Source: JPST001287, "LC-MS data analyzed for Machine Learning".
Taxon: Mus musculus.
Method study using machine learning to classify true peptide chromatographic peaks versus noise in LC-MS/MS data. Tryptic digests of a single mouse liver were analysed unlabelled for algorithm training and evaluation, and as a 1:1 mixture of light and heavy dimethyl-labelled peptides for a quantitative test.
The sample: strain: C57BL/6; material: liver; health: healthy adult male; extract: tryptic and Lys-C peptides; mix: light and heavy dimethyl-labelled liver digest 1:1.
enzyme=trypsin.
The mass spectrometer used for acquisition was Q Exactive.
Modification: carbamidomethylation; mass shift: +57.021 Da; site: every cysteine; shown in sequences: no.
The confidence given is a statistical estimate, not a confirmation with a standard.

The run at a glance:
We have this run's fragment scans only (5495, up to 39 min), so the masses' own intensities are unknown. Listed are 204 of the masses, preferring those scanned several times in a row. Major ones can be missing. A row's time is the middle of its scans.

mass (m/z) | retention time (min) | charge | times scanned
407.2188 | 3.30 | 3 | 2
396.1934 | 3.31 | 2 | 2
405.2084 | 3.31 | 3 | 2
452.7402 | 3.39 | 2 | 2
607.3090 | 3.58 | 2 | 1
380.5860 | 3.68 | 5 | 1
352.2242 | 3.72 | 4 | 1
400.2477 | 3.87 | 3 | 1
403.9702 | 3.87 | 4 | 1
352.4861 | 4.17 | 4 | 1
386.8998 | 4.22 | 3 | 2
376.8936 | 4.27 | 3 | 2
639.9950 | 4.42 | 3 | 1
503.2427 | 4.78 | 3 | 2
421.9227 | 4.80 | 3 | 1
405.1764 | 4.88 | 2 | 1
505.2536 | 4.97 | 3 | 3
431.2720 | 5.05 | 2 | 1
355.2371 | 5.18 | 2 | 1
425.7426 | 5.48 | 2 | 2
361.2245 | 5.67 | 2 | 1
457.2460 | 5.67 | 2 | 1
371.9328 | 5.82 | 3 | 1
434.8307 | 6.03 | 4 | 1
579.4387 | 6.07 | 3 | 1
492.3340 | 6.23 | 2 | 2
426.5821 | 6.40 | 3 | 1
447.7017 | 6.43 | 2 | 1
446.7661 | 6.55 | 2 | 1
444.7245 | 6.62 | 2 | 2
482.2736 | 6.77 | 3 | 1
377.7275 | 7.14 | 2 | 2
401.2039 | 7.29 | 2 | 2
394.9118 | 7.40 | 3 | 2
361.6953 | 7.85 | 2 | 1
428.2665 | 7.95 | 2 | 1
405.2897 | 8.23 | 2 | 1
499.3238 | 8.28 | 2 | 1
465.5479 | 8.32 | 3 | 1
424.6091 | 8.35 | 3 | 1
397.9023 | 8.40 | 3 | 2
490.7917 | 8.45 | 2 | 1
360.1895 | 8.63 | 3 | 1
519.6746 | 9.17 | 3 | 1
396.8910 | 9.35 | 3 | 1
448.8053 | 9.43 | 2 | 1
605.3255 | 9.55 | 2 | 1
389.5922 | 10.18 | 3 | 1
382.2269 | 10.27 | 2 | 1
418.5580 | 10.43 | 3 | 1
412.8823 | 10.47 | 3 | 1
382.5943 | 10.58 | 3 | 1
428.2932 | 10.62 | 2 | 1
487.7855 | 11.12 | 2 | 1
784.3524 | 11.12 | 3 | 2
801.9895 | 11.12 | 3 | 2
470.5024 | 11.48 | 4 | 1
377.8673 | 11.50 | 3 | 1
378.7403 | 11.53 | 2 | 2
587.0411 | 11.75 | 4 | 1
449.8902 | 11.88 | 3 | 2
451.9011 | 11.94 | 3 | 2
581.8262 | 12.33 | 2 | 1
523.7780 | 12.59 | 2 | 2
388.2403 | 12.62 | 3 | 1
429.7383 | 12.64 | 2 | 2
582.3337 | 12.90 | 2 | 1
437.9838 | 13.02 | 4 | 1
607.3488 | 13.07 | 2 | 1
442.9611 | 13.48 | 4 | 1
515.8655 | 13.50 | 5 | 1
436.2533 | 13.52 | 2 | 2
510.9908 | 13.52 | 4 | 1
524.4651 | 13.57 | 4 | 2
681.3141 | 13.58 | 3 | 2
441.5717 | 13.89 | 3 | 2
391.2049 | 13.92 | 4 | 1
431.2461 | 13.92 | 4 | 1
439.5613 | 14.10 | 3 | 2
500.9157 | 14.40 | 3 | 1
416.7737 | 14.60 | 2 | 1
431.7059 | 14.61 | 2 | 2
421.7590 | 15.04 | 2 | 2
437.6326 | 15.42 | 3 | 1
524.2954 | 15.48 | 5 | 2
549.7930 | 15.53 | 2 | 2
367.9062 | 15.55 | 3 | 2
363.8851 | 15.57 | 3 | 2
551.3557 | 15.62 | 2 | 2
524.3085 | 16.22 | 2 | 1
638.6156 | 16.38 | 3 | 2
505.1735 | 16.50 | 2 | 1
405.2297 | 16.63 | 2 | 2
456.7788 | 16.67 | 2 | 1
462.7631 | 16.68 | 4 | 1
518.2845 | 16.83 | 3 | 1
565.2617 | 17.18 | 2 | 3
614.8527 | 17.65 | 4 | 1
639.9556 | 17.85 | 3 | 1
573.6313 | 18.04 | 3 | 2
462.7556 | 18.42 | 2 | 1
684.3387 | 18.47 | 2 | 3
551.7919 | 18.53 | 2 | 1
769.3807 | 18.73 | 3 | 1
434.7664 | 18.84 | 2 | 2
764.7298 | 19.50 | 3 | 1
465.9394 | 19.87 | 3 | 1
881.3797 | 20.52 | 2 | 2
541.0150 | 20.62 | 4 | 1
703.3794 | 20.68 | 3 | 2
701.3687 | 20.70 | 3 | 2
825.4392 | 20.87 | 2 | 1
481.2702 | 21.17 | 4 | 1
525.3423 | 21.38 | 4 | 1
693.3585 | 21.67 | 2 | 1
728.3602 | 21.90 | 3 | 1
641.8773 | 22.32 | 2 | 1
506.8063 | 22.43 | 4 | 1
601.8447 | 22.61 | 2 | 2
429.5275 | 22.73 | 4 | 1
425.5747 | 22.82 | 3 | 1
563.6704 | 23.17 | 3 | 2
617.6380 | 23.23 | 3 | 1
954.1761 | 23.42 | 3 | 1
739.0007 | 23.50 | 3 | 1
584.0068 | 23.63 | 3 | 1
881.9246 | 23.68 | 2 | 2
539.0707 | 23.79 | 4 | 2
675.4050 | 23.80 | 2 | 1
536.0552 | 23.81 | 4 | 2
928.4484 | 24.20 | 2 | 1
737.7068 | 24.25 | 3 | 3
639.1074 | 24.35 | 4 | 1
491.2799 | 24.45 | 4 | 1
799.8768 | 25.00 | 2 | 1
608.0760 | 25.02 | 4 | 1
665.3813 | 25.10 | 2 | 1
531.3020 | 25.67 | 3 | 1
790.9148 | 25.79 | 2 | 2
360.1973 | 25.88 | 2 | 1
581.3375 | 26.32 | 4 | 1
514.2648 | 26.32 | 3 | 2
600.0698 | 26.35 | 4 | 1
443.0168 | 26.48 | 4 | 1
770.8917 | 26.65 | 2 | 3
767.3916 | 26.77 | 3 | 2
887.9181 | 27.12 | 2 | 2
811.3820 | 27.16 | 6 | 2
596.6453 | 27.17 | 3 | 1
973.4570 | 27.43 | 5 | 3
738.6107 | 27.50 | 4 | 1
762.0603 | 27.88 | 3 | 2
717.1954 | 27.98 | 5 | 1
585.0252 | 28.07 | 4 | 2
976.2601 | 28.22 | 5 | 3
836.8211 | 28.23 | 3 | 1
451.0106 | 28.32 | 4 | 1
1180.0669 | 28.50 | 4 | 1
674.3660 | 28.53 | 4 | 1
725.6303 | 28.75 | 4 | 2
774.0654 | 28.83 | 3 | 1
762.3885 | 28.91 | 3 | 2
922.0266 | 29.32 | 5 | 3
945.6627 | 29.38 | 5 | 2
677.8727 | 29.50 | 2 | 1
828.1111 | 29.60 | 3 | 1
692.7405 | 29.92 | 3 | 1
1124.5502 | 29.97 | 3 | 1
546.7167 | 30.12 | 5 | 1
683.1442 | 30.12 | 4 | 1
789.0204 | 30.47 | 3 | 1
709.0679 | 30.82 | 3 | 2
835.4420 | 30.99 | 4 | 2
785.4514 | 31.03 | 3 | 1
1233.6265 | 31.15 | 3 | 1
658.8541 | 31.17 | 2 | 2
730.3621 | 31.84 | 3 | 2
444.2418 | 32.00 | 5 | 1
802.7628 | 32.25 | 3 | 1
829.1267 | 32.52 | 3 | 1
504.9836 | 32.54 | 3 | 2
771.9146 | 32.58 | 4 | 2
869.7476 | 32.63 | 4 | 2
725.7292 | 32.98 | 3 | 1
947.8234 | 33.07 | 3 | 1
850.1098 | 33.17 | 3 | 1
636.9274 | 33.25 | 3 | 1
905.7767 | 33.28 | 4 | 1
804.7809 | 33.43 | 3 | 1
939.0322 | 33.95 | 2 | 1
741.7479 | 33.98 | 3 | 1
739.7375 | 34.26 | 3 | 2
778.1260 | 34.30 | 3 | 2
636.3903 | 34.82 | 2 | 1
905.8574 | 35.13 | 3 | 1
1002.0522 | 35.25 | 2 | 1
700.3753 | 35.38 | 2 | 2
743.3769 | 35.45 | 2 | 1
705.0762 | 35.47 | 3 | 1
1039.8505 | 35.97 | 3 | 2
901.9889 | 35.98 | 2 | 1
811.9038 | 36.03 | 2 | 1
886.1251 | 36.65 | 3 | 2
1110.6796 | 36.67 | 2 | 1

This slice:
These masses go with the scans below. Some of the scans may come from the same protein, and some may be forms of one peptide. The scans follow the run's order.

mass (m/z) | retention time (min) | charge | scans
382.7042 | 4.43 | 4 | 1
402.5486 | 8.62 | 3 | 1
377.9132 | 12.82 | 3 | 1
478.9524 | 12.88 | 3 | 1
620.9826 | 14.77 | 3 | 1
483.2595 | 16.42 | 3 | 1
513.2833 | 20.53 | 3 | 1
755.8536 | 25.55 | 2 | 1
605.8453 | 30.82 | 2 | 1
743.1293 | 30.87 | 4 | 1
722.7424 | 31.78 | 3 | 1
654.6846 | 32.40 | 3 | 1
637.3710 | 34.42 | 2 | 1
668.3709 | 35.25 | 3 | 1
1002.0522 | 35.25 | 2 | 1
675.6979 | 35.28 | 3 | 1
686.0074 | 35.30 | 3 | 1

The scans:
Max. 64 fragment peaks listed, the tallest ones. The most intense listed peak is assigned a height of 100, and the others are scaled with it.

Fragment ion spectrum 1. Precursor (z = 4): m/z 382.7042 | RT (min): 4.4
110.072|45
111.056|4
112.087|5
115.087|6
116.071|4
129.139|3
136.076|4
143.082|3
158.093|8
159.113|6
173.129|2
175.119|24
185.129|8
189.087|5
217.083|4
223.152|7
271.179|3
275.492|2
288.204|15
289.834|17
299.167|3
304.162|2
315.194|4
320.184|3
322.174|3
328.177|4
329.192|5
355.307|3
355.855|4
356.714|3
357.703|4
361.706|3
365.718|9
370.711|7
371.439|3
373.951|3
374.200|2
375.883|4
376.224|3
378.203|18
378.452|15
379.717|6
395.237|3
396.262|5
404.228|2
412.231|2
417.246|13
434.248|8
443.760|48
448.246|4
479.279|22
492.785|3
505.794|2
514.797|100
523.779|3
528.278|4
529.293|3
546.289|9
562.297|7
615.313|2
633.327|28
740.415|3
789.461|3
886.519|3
Assignment: (me2)-KK(me2)CPSTHSEELR (0.65); K(me2)K(me2)CPSTHSEELR (0.20)
From: Glutamate--cysteine ligase regulatory subunit (Gclm, O09172)
Annotation (top candidate):
ion	m/z
y1	175.119
y2	288.204
y3	417.246
y4	546.289
y5	633.327
b5++	329.192
b6++	379.717
b7++	448.246
b7+++	299.167
b8+++	328.177
y1-NH3	158.093
y2-NH3	271.179
y4-H2O	528.278
y5-H2O	615.313
b5-H2O++	320.184
b6-H2O	740.415
b6-H2O++	370.711
a1	129.139
precursor-H2O++++	378.203
precursor-NH3++++	378.452
H immonium	110.072
R-NH3 immonium	112.087

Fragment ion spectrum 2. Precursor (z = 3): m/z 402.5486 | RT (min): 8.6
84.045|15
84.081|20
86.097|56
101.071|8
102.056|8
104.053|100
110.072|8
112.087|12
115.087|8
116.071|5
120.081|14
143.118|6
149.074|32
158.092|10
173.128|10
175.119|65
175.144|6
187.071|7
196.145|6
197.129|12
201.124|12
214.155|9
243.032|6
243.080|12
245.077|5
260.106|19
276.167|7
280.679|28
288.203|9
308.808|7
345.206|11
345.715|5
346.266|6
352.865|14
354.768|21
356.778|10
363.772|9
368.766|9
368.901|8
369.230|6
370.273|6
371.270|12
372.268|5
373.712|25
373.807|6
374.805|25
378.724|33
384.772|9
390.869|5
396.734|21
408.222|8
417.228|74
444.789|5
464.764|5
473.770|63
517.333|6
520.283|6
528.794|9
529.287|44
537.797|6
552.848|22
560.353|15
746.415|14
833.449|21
Assignment: MQLSGEGAK(me2)TR (0.85)
From: Mitochondrial 2-oxoglutarate/malate carrier protein (Slc25a11, Q9CR62)
Annotation:
ion	m/z
y1	175.119
y2	276.167
y5	560.353
y5++	280.679
y7	746.415
y7++	373.712
y8	833.449
y8++	417.228
y9++	473.770
y10++	537.797
b2	260.106
y1-NH3	158.092
y8-H2O++	408.222
y9-H2O++	464.764
y10-H2O++	528.794
y10-NH3++	529.287
b2-NH3	243.080
int(LS-CO)	173.128
int(GE)	187.071
int(LS)	201.124
E-H2O immonium	84.045
L/I immonium	86.097
Q immonium	101.071
E immonium	102.056
M immonium	104.053
R-NH3 immonium	112.087

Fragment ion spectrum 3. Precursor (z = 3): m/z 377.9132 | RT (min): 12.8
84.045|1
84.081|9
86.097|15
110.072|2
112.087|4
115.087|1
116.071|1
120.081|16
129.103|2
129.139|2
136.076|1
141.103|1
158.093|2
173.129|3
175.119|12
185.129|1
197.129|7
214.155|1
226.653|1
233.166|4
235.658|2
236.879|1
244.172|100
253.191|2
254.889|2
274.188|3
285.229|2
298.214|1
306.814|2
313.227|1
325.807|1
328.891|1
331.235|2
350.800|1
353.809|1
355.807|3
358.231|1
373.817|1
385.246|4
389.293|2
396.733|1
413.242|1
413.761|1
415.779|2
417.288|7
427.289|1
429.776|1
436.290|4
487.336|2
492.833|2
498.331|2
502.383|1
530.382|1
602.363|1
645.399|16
Assignment: FIK(me2)IDGK(me2)VR (0.90)
From: Small ribosomal subunit protein eS4 (Rps4x, P62702)
Annotation:
ion	m/z
y1	175.119
y2	274.188
y4	487.336
y4++	244.172
y5	602.363
y6++	358.231
y7++	436.290
y8++	492.833
y8+++	328.891
b3	417.288
b5	645.399
b7++	429.776
y1-NH3	158.093
y4-NH3++	235.658
y7-H2O++	427.289
a2	233.166
a3	389.293
int(GK(me2))	214.155
int(GK(me2)V)	313.227
int(K(me2)ID)	385.246
int(IK(me2)ID)	498.331
L/I immonium	86.097
R-NH3 immonium	112.087
F immonium	120.081

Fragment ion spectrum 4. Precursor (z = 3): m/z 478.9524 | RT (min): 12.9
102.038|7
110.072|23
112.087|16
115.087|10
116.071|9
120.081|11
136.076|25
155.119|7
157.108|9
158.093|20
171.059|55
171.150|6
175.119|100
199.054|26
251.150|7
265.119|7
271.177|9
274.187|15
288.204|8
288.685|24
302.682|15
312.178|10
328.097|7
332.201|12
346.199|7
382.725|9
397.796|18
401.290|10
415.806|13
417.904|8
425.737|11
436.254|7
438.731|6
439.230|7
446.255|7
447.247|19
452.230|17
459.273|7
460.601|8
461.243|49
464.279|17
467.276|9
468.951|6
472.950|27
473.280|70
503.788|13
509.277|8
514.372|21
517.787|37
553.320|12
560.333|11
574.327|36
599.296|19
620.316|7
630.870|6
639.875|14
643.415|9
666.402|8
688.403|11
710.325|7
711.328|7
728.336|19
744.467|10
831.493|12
Assignment: RYQK(me2)STELLIR (0.85)
From: Histone H3.3 (H3-3a, P84244) (or a close relative)
Annotation:
ion	m/z
y1	175.119
y2	288.204
y3	401.290
y4	514.372
y5	643.415
y6	744.467
y7	831.493
y10++	639.875
b4++	302.682
b5++	346.199
b7++	461.243
b8++	517.787
b9++	574.327
b10++	630.870
y1-H2O	157.108
y1-NH3	158.093
y2-NH3	271.177
b8-NH3++	509.277
precursor-H2O+++	472.950
precursor-NH3+++	473.280
R-NH3 immonium	112.087
Y immonium	136.076

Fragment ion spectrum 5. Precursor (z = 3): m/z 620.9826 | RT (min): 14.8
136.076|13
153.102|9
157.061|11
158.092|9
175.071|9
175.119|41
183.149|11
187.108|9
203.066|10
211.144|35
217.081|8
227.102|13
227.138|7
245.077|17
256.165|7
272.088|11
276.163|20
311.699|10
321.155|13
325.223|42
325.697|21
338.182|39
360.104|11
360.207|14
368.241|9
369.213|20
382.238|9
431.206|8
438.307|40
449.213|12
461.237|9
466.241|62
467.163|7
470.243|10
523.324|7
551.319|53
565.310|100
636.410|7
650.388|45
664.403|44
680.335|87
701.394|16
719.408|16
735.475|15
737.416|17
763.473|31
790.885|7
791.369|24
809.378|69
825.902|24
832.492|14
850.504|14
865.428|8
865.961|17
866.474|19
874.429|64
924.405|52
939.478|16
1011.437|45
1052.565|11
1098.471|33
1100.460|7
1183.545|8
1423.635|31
Assignment: LPAK(me2)PEVSSDEDVQYR (0.90)
From: Trifunctional enzyme subunit alpha, mitochondrial (Hadha, Q8BMS1)
Annotation:
ion	m/z
y1	175.119
y2	338.182
y3	466.241
y4	565.310
y5	680.335
y6	809.378
y7	924.405
y8	1011.437
y9	1098.471
y12	1423.635
y14++	825.902
y15++	874.429
b2	211.144
b4	438.307
b6	664.403
b7	763.473
b7++	382.238
b8	850.504
b10	1052.565
y1-NH3	158.092
y2-NH3	321.155
y3-NH3	449.213
y6-H2O	791.369
y15-H2O++	865.428
b8-H2O	832.492
a2	183.149
a6	636.410
a7	735.475
int(SS-H2O)	157.061
int(SS)	175.071
int(VS)	187.108
int(SD)	203.066
int(DE-CO)	217.081
int(PE)	227.102
int(DE)	245.077
int(PAK(me2))	325.223
int(DED)	360.104
int(PAK(me2)PE)	551.319
int(PAK(me2)PEV)	650.388
Y immonium	136.076

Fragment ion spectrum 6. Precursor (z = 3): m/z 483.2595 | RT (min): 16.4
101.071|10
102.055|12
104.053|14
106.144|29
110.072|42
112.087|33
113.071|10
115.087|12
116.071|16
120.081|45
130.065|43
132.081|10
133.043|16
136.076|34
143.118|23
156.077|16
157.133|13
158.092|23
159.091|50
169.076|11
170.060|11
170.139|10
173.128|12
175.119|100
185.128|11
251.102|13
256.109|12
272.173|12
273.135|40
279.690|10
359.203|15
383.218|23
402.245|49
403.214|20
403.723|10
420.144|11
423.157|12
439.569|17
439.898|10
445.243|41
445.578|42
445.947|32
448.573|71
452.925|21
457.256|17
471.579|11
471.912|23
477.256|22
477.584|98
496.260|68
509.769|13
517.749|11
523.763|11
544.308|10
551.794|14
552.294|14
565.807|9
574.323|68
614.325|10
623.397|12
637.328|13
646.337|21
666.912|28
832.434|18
Assignment: NWK(me2)WSCK(me2)GLGR (0.90)
From: Bifunctional epoxide hydrolase 2 (Ephx2, P34914)
Annotation:
ion	m/z
y1	175.119
y4	402.245
y5++	279.690
y8++	496.260
y9++	574.323
y9+++	383.218
y10+++	445.243
b3	457.256
b7++	523.763
b10++	637.328
y1-NH3	158.092
y9-NH3++	565.807
a2	273.135
precursor-H2O+++	477.256
precursor-NH3+++	477.584
R-NH3 immonium	112.087
C(cam) immonium	133.043
W immonium	159.091
y10+++ 13C	445.578

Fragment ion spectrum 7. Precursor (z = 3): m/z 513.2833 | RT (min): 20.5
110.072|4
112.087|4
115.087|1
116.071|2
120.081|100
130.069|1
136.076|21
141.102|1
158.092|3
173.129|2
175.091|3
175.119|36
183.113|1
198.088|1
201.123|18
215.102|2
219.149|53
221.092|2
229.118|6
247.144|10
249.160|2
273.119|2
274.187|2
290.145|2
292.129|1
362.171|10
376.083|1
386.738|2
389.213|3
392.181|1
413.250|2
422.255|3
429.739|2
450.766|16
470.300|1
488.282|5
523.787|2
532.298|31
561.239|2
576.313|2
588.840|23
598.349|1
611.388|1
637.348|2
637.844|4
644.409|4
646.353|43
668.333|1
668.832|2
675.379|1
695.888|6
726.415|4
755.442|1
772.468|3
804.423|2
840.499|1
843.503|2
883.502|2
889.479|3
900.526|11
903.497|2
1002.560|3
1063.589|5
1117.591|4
Assignment: FVDLYGAQK(me2)VVDR (0.90)
From: Trifunctional enzyme subunit alpha, mitochondrial (Hadha, Q8BMS1)
Annotation:
ion	m/z
y1	175.119
y2	290.145
y3	389.213
y4	488.282
y5	644.409
y6	772.468
y6++	386.738
y7	843.503
y7++	422.255
y8	900.526
y8++	450.766
y9	1063.589
y9++	532.298
y10++	588.840
y11++	646.353
y12++	695.888
b2	247.144
b3	362.171
y1-NH3	158.092
y2-NH3	273.119
y6-NH3	755.442
y7-H2O++	413.250
y8-NH3	883.502
y9-NH3++	523.787
y11-H2O++	637.348
y11-NH3++	637.844
a2	219.149
int(DL-CO)	201.123
int(VD)	215.102
int(YG)	221.092
int(DL)	229.118
int(YGA)	292.129
int(DLY)	392.181
int(K(me2)VVD)	470.300
R-NH3 immonium	112.087
F immonium	120.081
Y immonium	136.076

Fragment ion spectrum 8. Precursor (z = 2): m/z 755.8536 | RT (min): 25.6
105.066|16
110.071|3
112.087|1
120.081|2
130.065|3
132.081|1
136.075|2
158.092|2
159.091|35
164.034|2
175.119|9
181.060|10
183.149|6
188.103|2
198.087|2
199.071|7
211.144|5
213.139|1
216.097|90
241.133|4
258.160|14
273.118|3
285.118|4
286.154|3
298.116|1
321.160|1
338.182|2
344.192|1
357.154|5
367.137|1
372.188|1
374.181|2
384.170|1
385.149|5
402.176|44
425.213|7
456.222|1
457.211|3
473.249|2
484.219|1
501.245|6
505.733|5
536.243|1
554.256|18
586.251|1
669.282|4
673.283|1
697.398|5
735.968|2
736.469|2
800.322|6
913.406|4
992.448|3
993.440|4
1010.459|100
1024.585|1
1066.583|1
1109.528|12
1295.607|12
Assignment: SQWVPLMDESYR (0.99)
From: Bifunctional epoxide hydrolase 2 (Ephx2, P34914)
Annotation:
ion	m/z
y1	175.119
y2	338.182
y3	425.213
y4	554.256
y5	669.282
y6	800.322
y7	913.406
y7++	457.211
y8	1010.459
y8++	505.733
y9	1109.528
y10	1295.607
b2	216.097
b3	402.176
b4	501.245
y1-NH3	158.092
y4-H2O	536.243
y8-H2O	992.448
y8-NH3	993.440
b2-H2O	198.087
b2-NH3	199.071
b3-NH3	385.149
b4-NH3	484.219
a2	188.103
a3	374.181
a4	473.249
int(PL-CO)	183.149
int(PL)	211.144
int(WV-CO)	258.160
int(WV)	286.154
int(PLMDE)	586.251
int(PLMDES)	673.283
R-NH3 immonium	112.087
Y immonium	136.075
W immonium	159.091

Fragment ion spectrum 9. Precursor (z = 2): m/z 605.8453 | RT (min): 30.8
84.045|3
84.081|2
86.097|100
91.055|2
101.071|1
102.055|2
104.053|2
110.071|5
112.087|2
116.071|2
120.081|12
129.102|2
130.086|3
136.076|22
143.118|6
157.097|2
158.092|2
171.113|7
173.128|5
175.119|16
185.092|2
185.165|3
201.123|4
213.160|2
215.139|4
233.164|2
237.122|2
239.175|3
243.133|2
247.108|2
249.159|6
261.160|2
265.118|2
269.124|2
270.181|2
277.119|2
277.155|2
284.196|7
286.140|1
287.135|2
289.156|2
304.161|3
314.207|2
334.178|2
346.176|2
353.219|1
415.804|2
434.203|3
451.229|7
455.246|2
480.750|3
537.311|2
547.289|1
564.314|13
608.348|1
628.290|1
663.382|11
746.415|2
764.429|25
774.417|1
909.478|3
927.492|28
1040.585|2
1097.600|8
Assignment: LGIYTVLFER (0.99)
From: Mitochondrial 2-oxoglutarate/malate carrier protein (Slc25a11, Q9CR62)
Annotation:
ion	m/z
y1	175.119
y2	304.161
y3	451.229
y4	564.314
y5	663.382
y6	764.429
y7	927.492
y8	1040.585
y9	1097.600
b2	171.113
b3	284.196
y1-NH3	158.092
y2-NH3	287.135
y3-NH3	434.203
y4-NH3	547.289
y6-H2O	746.415
y7-H2O	909.478
y7-H2O++	455.246
a2	143.118
int(TV-CO)	173.128
int(VL-CO)	185.165
int(TV)	201.123
int(VL)	213.160
int(LF-CO)	233.164
int(YT-CO)	237.122
int(YT-H2O)	247.108
int(IY-CO)	249.159
int(LF)	261.160
int(YT)	265.118
int(FE)	277.119
int(IY)	277.155
int(TVL)	314.207
int(GIY)	334.178
E-H2O immonium	84.045
L/I immonium	86.097
E immonium	102.055
R-NH3 immonium	112.087
F immonium	120.081
Y immonium	136.076

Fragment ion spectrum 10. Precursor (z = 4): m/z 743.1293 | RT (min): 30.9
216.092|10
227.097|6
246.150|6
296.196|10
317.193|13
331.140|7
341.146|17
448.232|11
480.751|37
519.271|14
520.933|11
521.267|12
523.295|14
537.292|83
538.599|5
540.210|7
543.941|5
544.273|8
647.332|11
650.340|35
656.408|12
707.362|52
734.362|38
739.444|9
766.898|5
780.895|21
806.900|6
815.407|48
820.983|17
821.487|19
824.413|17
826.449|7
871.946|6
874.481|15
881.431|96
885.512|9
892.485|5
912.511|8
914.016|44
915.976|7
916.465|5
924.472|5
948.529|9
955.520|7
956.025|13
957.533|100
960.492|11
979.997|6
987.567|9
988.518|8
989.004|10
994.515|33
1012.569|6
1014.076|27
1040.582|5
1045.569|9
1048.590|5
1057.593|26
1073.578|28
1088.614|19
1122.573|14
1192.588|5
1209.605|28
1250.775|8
Assignment: K(me2)SSK(me2)ACGANLPENFSISQIFSQAMAAR (0.50); (me2)-KSSK(me2)ACGANLPENFSISQIFSQAMAAR (0.35)
From: Bifunctional epoxide hydrolase 2 (Ephx2, P34914)
Annotation (top candidate):
ion	m/z
y3	317.193
y4	448.232
y5	519.271
y6	647.332
y7	734.362
y8	881.431
y9	994.515
y10	1122.573
y11	1209.605
b9	960.492
b9++	480.751
b10	1073.578
b10++	537.292
b12++	650.340
b13++	707.362
b14++	780.895
b14+++	520.933
b15++	824.413
b17++	924.472
y11-NH3	1192.588
b15-H2O++	815.407
b16-H2O++	871.946
int(PEN)	341.146
b14+++ 13C	521.267

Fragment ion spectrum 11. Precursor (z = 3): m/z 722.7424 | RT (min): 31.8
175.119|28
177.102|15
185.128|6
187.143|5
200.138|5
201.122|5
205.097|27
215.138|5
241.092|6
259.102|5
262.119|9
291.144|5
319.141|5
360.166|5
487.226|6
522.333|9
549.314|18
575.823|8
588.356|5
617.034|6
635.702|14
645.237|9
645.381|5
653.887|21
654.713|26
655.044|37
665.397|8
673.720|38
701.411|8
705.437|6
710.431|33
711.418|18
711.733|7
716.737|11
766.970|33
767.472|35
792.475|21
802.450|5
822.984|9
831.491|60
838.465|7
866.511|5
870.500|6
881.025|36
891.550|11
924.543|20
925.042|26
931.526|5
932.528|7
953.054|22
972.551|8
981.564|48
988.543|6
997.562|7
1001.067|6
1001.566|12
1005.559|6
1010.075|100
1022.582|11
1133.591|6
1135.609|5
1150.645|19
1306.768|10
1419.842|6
Assignment: FGGGSVELLK(me2)QMVSK(me2)GFLGR (0.90)
From: Trifunctional enzyme subunit alpha, mitochondrial (Hadha, Q8BMS1)
Annotation:
ion	m/z
y1	175.119
y5	549.314
y6	705.437
y7	792.475
y8	891.550
y9	1022.582
y10	1150.645
y10++	575.823
y11	1306.768
y11++	653.887
y12	1419.842
y12++	710.431
y13++	766.970
y14++	831.491
y15++	881.025
y16++	924.543
y17++	953.054
y17+++	635.702
y18++	981.564
y18+++	654.713
y19++	1010.075
y19+++	673.720
b2	205.097
b3	262.119
b4	319.141
y9-NH3	1005.559
y11-NH3++	645.381
y14-NH3++	822.984
y18-H2O++	972.551
y19-H2O++	1001.067
y19-NH3++	1001.566
b6-H2O	487.226
a2	177.102
a4	291.144
precursor-H2O+++	716.737
int(GGGS)	259.102
y18+++ 13C	655.044
y13++ 13C	767.472
y16++ 13C	925.042

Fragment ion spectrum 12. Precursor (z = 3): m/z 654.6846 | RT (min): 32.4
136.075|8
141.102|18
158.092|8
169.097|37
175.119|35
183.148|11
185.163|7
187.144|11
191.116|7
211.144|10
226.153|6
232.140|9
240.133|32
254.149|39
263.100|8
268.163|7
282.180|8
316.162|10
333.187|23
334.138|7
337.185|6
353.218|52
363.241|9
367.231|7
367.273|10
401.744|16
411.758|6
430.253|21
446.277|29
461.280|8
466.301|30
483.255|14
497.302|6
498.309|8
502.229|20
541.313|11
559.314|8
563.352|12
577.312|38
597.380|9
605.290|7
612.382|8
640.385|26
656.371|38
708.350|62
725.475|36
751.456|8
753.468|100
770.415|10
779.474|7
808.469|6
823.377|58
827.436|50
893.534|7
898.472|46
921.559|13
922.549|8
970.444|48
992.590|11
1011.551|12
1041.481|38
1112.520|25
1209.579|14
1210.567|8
Assignment: LPK(me2)MVGVPAAFDMMLTGR (0.90)
From: Trifunctional enzyme subunit alpha, mitochondrial (Hadha, Q8BMS1)
Annotation:
ion	m/z
y1	175.119
y2	232.140
y3	333.187
y5	577.312
y6	708.350
y7	823.377
y8	970.444
y9	1041.481
y10	1112.520
y11	1209.579
y11++	605.290
b2	211.144
b3	367.273
b4	498.309
b5	597.380
b7	753.468
b9	921.559
b9++	461.280
b10	992.590
y1-NH3	158.092
y3-NH3	316.162
a2	183.148
a7	725.475
int(PA-CO)	141.102
int(PA)	169.097
int(PAA)	240.133
int(GVP)	254.149
int(FD)	263.100
int(VPA)	268.163
int(AFD)	334.138
int(VGVP)	353.218
int(PAAFD)	502.229
int(PK(me2)MVG)	541.313
int(PK(me2)MVGV)	640.385

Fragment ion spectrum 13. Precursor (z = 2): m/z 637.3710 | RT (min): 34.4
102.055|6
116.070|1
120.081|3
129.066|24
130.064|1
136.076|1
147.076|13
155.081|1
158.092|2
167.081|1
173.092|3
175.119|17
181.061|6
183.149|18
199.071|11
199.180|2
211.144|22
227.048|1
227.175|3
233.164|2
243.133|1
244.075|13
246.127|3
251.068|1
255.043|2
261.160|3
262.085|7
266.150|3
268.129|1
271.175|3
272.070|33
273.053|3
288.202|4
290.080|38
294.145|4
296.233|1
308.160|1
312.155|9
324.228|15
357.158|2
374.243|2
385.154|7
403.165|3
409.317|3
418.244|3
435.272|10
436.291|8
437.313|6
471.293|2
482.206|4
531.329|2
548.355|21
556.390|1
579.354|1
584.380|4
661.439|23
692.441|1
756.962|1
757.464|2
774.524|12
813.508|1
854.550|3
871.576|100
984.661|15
Assignment: ECLPLIIFLR (0.99)
From: Small ribosomal subunit protein eS4 (Rps4x, P62702)
Annotation:
ion	m/z
y1	175.119
y2	288.202
y3	435.272
y4	548.355
y5	661.439
y6	774.524
y7	871.576
y7++	436.291
y8	984.661
b2	290.080
b3	403.165
y1-NH3	158.092
y2-NH3	271.175
y3-NH3	418.244
y4-NH3	531.329
y7-NH3	854.550
b2-H2O	272.070
b3-H2O	385.154
b4-H2O	482.206
a1	102.055
a2	262.085
int(LP-CO)	183.149
int(LI-CO)	199.180
int(LP)	211.144
int(LI)	227.175
int(IF-CO)	233.164
int(IF)	261.160
int(LPL)	324.228
int(IIF)	374.243
int(LPLI)	437.313
int(PLIIF)	584.380
F immonium	120.081

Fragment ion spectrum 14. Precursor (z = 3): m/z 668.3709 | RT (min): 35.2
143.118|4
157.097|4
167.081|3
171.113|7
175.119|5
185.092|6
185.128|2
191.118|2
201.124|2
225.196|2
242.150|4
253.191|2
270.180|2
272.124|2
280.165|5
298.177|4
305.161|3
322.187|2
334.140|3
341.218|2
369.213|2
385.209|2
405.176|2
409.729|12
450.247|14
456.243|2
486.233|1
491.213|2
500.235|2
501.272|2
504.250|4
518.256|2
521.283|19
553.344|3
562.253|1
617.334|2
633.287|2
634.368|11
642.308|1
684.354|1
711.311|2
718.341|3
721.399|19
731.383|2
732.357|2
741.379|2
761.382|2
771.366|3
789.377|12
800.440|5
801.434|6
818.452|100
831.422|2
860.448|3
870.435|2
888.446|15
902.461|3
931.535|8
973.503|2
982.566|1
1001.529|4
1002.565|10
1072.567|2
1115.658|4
Assignment: VAAFDLDGVLALPSIAGAFR (0.99)
From: Bifunctional epoxide hydrolase 2 (Ephx2, P34914)
Annotation:
ion	m/z
y1	175.119
y2	322.187
y4	450.247
y5	521.283
y6	634.368
y7	721.399
y8	818.452
y8++	409.729
y9	931.535
y10	1002.565
y11	1115.658
b2	171.113
b3	242.150
b5	504.250
b6	617.334
b7	732.357
b8	789.377
b9	888.446
b10	1001.529
b11	1072.567
y2-NH3	305.161
y8-H2O	800.440
b5-H2O	486.233
b8-H2O	771.366
b9-H2O	870.435
a2	143.118
a8	761.382
a9	860.448
int(GV)	157.097
int(PS-H2O)	167.081
int(PS)	185.092
int(LA)	185.128
int(SI)	201.124
int(GVL)	270.180
int(DGV)	272.124
int(LPS-H2O)	280.165
int(LPS)	298.177
int(AFD)	334.140
int(GVLA)	341.218
int(ALPS)	369.213
int(LDGV)	385.209
int(AAFD)	405.176
int(FDLD)	491.213

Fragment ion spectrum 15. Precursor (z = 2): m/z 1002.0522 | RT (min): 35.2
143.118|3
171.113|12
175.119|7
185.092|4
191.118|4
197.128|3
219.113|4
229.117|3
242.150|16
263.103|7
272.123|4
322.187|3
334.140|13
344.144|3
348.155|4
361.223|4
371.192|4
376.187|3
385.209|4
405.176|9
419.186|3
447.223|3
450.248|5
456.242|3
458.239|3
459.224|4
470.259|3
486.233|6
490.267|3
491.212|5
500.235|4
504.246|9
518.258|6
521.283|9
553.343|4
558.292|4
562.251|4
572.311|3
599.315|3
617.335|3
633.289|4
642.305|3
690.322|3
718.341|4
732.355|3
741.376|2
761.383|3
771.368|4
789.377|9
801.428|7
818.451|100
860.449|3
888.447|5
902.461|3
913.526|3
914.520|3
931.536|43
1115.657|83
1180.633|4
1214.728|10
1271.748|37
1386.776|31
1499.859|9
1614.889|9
The same neutral mass as scan 14, at another charge and at about the same time. The peaks in common include that scan's b9, y1, y2, y4, y5, y8, y9 and y11.
Assignment: VAAFDLDGVLALPSIAGAFR (0.99)
From: Bifunctional epoxide hydrolase 2 (Ephx2, P34914)
Annotation:
ion	m/z
y1	175.119
y2	322.187
y4	450.248
y5	521.283
y8	818.451
y9	931.536
y11	1115.657
y12	1214.728
y13	1271.748
y14	1386.776
y15	1499.859
y16	1614.889
b2	171.113
b3	242.150
b5	504.246
b6	617.335
b7	732.355
b8	789.377
b9	888.447
y8-NH3	801.428
y9-H2O	913.526
b5-H2O	486.233
b6-H2O	599.315
b8-H2O	771.368
a2	143.118
a8	761.383
a9	860.449
int(PS)	185.092
int(AF-CO)	191.118
int(AF)	219.113
int(DL)	229.117
int(FD)	263.103
int(DGV)	272.123
int(AFD)	334.140
int(DLD)	344.144
int(FDL)	376.187
int(LDGV)	385.209
int(AAFD)	405.176
int(AFDL)	447.223
int(FDLD)	491.212

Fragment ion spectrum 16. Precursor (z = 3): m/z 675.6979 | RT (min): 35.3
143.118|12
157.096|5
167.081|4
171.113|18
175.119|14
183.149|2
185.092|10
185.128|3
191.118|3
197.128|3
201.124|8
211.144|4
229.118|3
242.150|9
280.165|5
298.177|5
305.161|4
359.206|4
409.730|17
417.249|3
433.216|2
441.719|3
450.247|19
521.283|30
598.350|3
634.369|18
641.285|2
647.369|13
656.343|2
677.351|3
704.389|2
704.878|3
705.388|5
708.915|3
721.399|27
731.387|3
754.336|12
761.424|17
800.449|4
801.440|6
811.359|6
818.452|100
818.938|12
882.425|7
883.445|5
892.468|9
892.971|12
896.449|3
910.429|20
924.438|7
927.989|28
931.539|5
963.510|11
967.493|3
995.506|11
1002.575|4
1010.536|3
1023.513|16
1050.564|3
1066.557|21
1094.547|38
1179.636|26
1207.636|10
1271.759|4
Compared with scan 14, the neutral mass is about 21.98 Da heavier. Shared peaks include that scan's y4, y5, y6, y7, y8, y8++, y9 and y10. Moved by the same mass: scan 14's b7 to 754.336, b8 to 811.359, b9 to 910.429, b10 to 1023.513, b11 to 1094.547.
Assignment: VAAFDLDGVLALPSIAGAFR and a sodium ion in place of a proton (+21.982 Da), position not fixed by the fragments (0.90)
From: Bifunctional epoxide hydrolase 2 (Ephx2, P34914)
Annotation:
ion	m/z
y1	175.119
y4	450.247
y5	521.283
y6	634.369
y7	721.399
y8	818.452
y8++	409.730
y9	931.539
y10	1002.575
y13	1271.759
y14++	704.878
y15++	761.424
y16++	818.938
y17++	892.468
y18++	927.989
y19++	963.510
b2	171.113
b3	242.150
b7	754.336
b8	811.359
b9	910.429
b10	1023.513
b11	1094.547
b12	1207.636
y2-NH3	305.161
y4-NH3	433.216
y8-H2O	800.449
a2	143.118
a11	1066.557
a12	1179.636
int(GV)	157.096
int(PS-H2O)	167.081
int(LP-CO)	183.149
int(PS)	185.092
int(LA)	185.128
int(SI)	201.124
int(LP)	211.144
int(DL)	229.118
int(LPS-H2O)	280.165
int(LPS)	298.177
y17++ 13C	892.971

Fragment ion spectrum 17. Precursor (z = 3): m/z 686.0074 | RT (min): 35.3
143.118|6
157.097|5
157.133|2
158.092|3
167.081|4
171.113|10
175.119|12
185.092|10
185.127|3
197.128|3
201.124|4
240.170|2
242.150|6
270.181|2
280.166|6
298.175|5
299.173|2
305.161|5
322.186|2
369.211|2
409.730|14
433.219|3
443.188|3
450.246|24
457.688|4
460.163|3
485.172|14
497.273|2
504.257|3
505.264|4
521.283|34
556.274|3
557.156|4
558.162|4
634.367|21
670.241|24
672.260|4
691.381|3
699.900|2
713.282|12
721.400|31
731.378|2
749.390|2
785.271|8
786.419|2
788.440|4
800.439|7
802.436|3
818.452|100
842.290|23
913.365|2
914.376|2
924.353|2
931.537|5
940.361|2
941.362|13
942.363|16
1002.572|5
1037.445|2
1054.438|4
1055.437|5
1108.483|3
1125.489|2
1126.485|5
Compared with scan 14, the neutral mass is about 52.91 Da heavier. The peaks in common include that scan's y4, y5, y6, y7, y8, y8++, y9 and y10. Moved by the same mass: that scan's b5 to 557.156, b6 to 670.241, b7 to 785.271, b8 to 842.290, b9 to 941.362.
Assignment: VAAFDLDGVLALPSIAGAFR + an iron(III) ion in place of three protons (+52.911 Da) (site open) (0.90)
From: Bifunctional epoxide hydrolase 2 (Ephx2, P34914)
Annotation:
ion	m/z
y1	175.119
y2	322.186
y4	450.246
y5	521.283
y6	634.367
y7	721.400
y8	818.452
y8++	409.730
y9	931.537
y10	1002.572
b2	171.113
b3	242.150
b5	557.156
b6	670.241
b7	785.271
b8	842.290
b9	941.362
b10	1054.438
y1-NH3	158.092
y2-NH3	305.161
y4-NH3	433.219
y5-NH3	504.257
y8-H2O	800.439
a2	143.118
a9	913.365
int(GV)	157.097
int(LA-CO)	157.133
int(PS-H2O)	167.081
int(PS)	185.092
int(LA)	185.127
int(SI)	201.124
int(GVL)	270.181
int(LPS-H2O)	280.166
int(LPS)	298.175
int(ALPS)	369.211
int(PSIAGA)	497.273
a9 13C	914.376
b10 13C	1055.437

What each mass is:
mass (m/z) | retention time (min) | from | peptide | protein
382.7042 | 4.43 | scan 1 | (me2)-KK(me2)CPSTHSEELR (site uncertain) | Gclm
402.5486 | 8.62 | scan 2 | MQLSGEGAK(me2)TR | Slc25a11
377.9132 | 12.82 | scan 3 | FIK(me2)IDGK(me2)VR | Rps4x
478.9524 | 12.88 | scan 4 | RYQK(me2)STELLIR | H3-3a (or a close relative)
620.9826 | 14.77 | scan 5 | LPAK(me2)PEVSSDEDVQYR | Hadha
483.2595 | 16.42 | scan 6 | NWK(me2)WSCK(me2)GLGR | Ephx2
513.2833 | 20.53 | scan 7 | FVDLYGAQK(me2)VVDR | Hadha
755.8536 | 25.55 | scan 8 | SQWVPLMDESYR | Ephx2
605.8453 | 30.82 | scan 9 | LGIYTVLFER | Slc25a11
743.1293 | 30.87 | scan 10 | K(me2)SSK(me2)ACGANLPENFSISQIFSQAMAAR (site uncertain) | Ephx2
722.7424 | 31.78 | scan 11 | FGGGSVELLK(me2)QMVSK(me2)GFLGR | Hadha
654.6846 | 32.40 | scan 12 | LPK(me2)MVGVPAAFDMMLTGR | Hadha
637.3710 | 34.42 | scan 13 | ECLPLIIFLR | Rps4x
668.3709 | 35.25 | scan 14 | VAAFDLDGVLALPSIAGAFR | Ephx2
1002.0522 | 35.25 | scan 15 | VAAFDLDGVLALPSIAGAFR | Ephx2
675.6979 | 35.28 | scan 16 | VAAFDLDGVLALPSIAGAFR, carrying a sodium ion in place of a proton (+21.982 Da) at an undetermined site | Ephx2
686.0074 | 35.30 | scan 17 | VAAFDLDGVLALPSIAGAFR with an iron(III) ion in place of three protons (+52.911 Da); the site is not settled | Ephx2

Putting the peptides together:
- Scans 2 and 9: 2 peptides of Mitochondrial 2-oxoglutarate/malate carrier protein (Slc25a11, Q9CR62). These scans cover residues 49-59 and 99-108 of its 314 residues.
- Scans 3 and 13: 2 peptides of Small ribosomal subunit protein eS4 (Rps4x, P62702). These scans cover residues 40-49 and 69-77 of its 263 residues.
- Scans 5, 7, 11 and 12: 4 peptides of Trifunctional enzyme subunit alpha, mitochondrial (Hadha, Q8BMS1). These scans cover residues 188-205, 611-630, 661-676 and 720-732 of its 763 residues.
- Scans 6, 8, 10, 14, 15, 16 and 17: 4 peptides of Bifunctional epoxide hydrolase 2 (Ephx2, P34914). These scans cover residues 5-24, 61-99 and 471-481 of its 554 residues.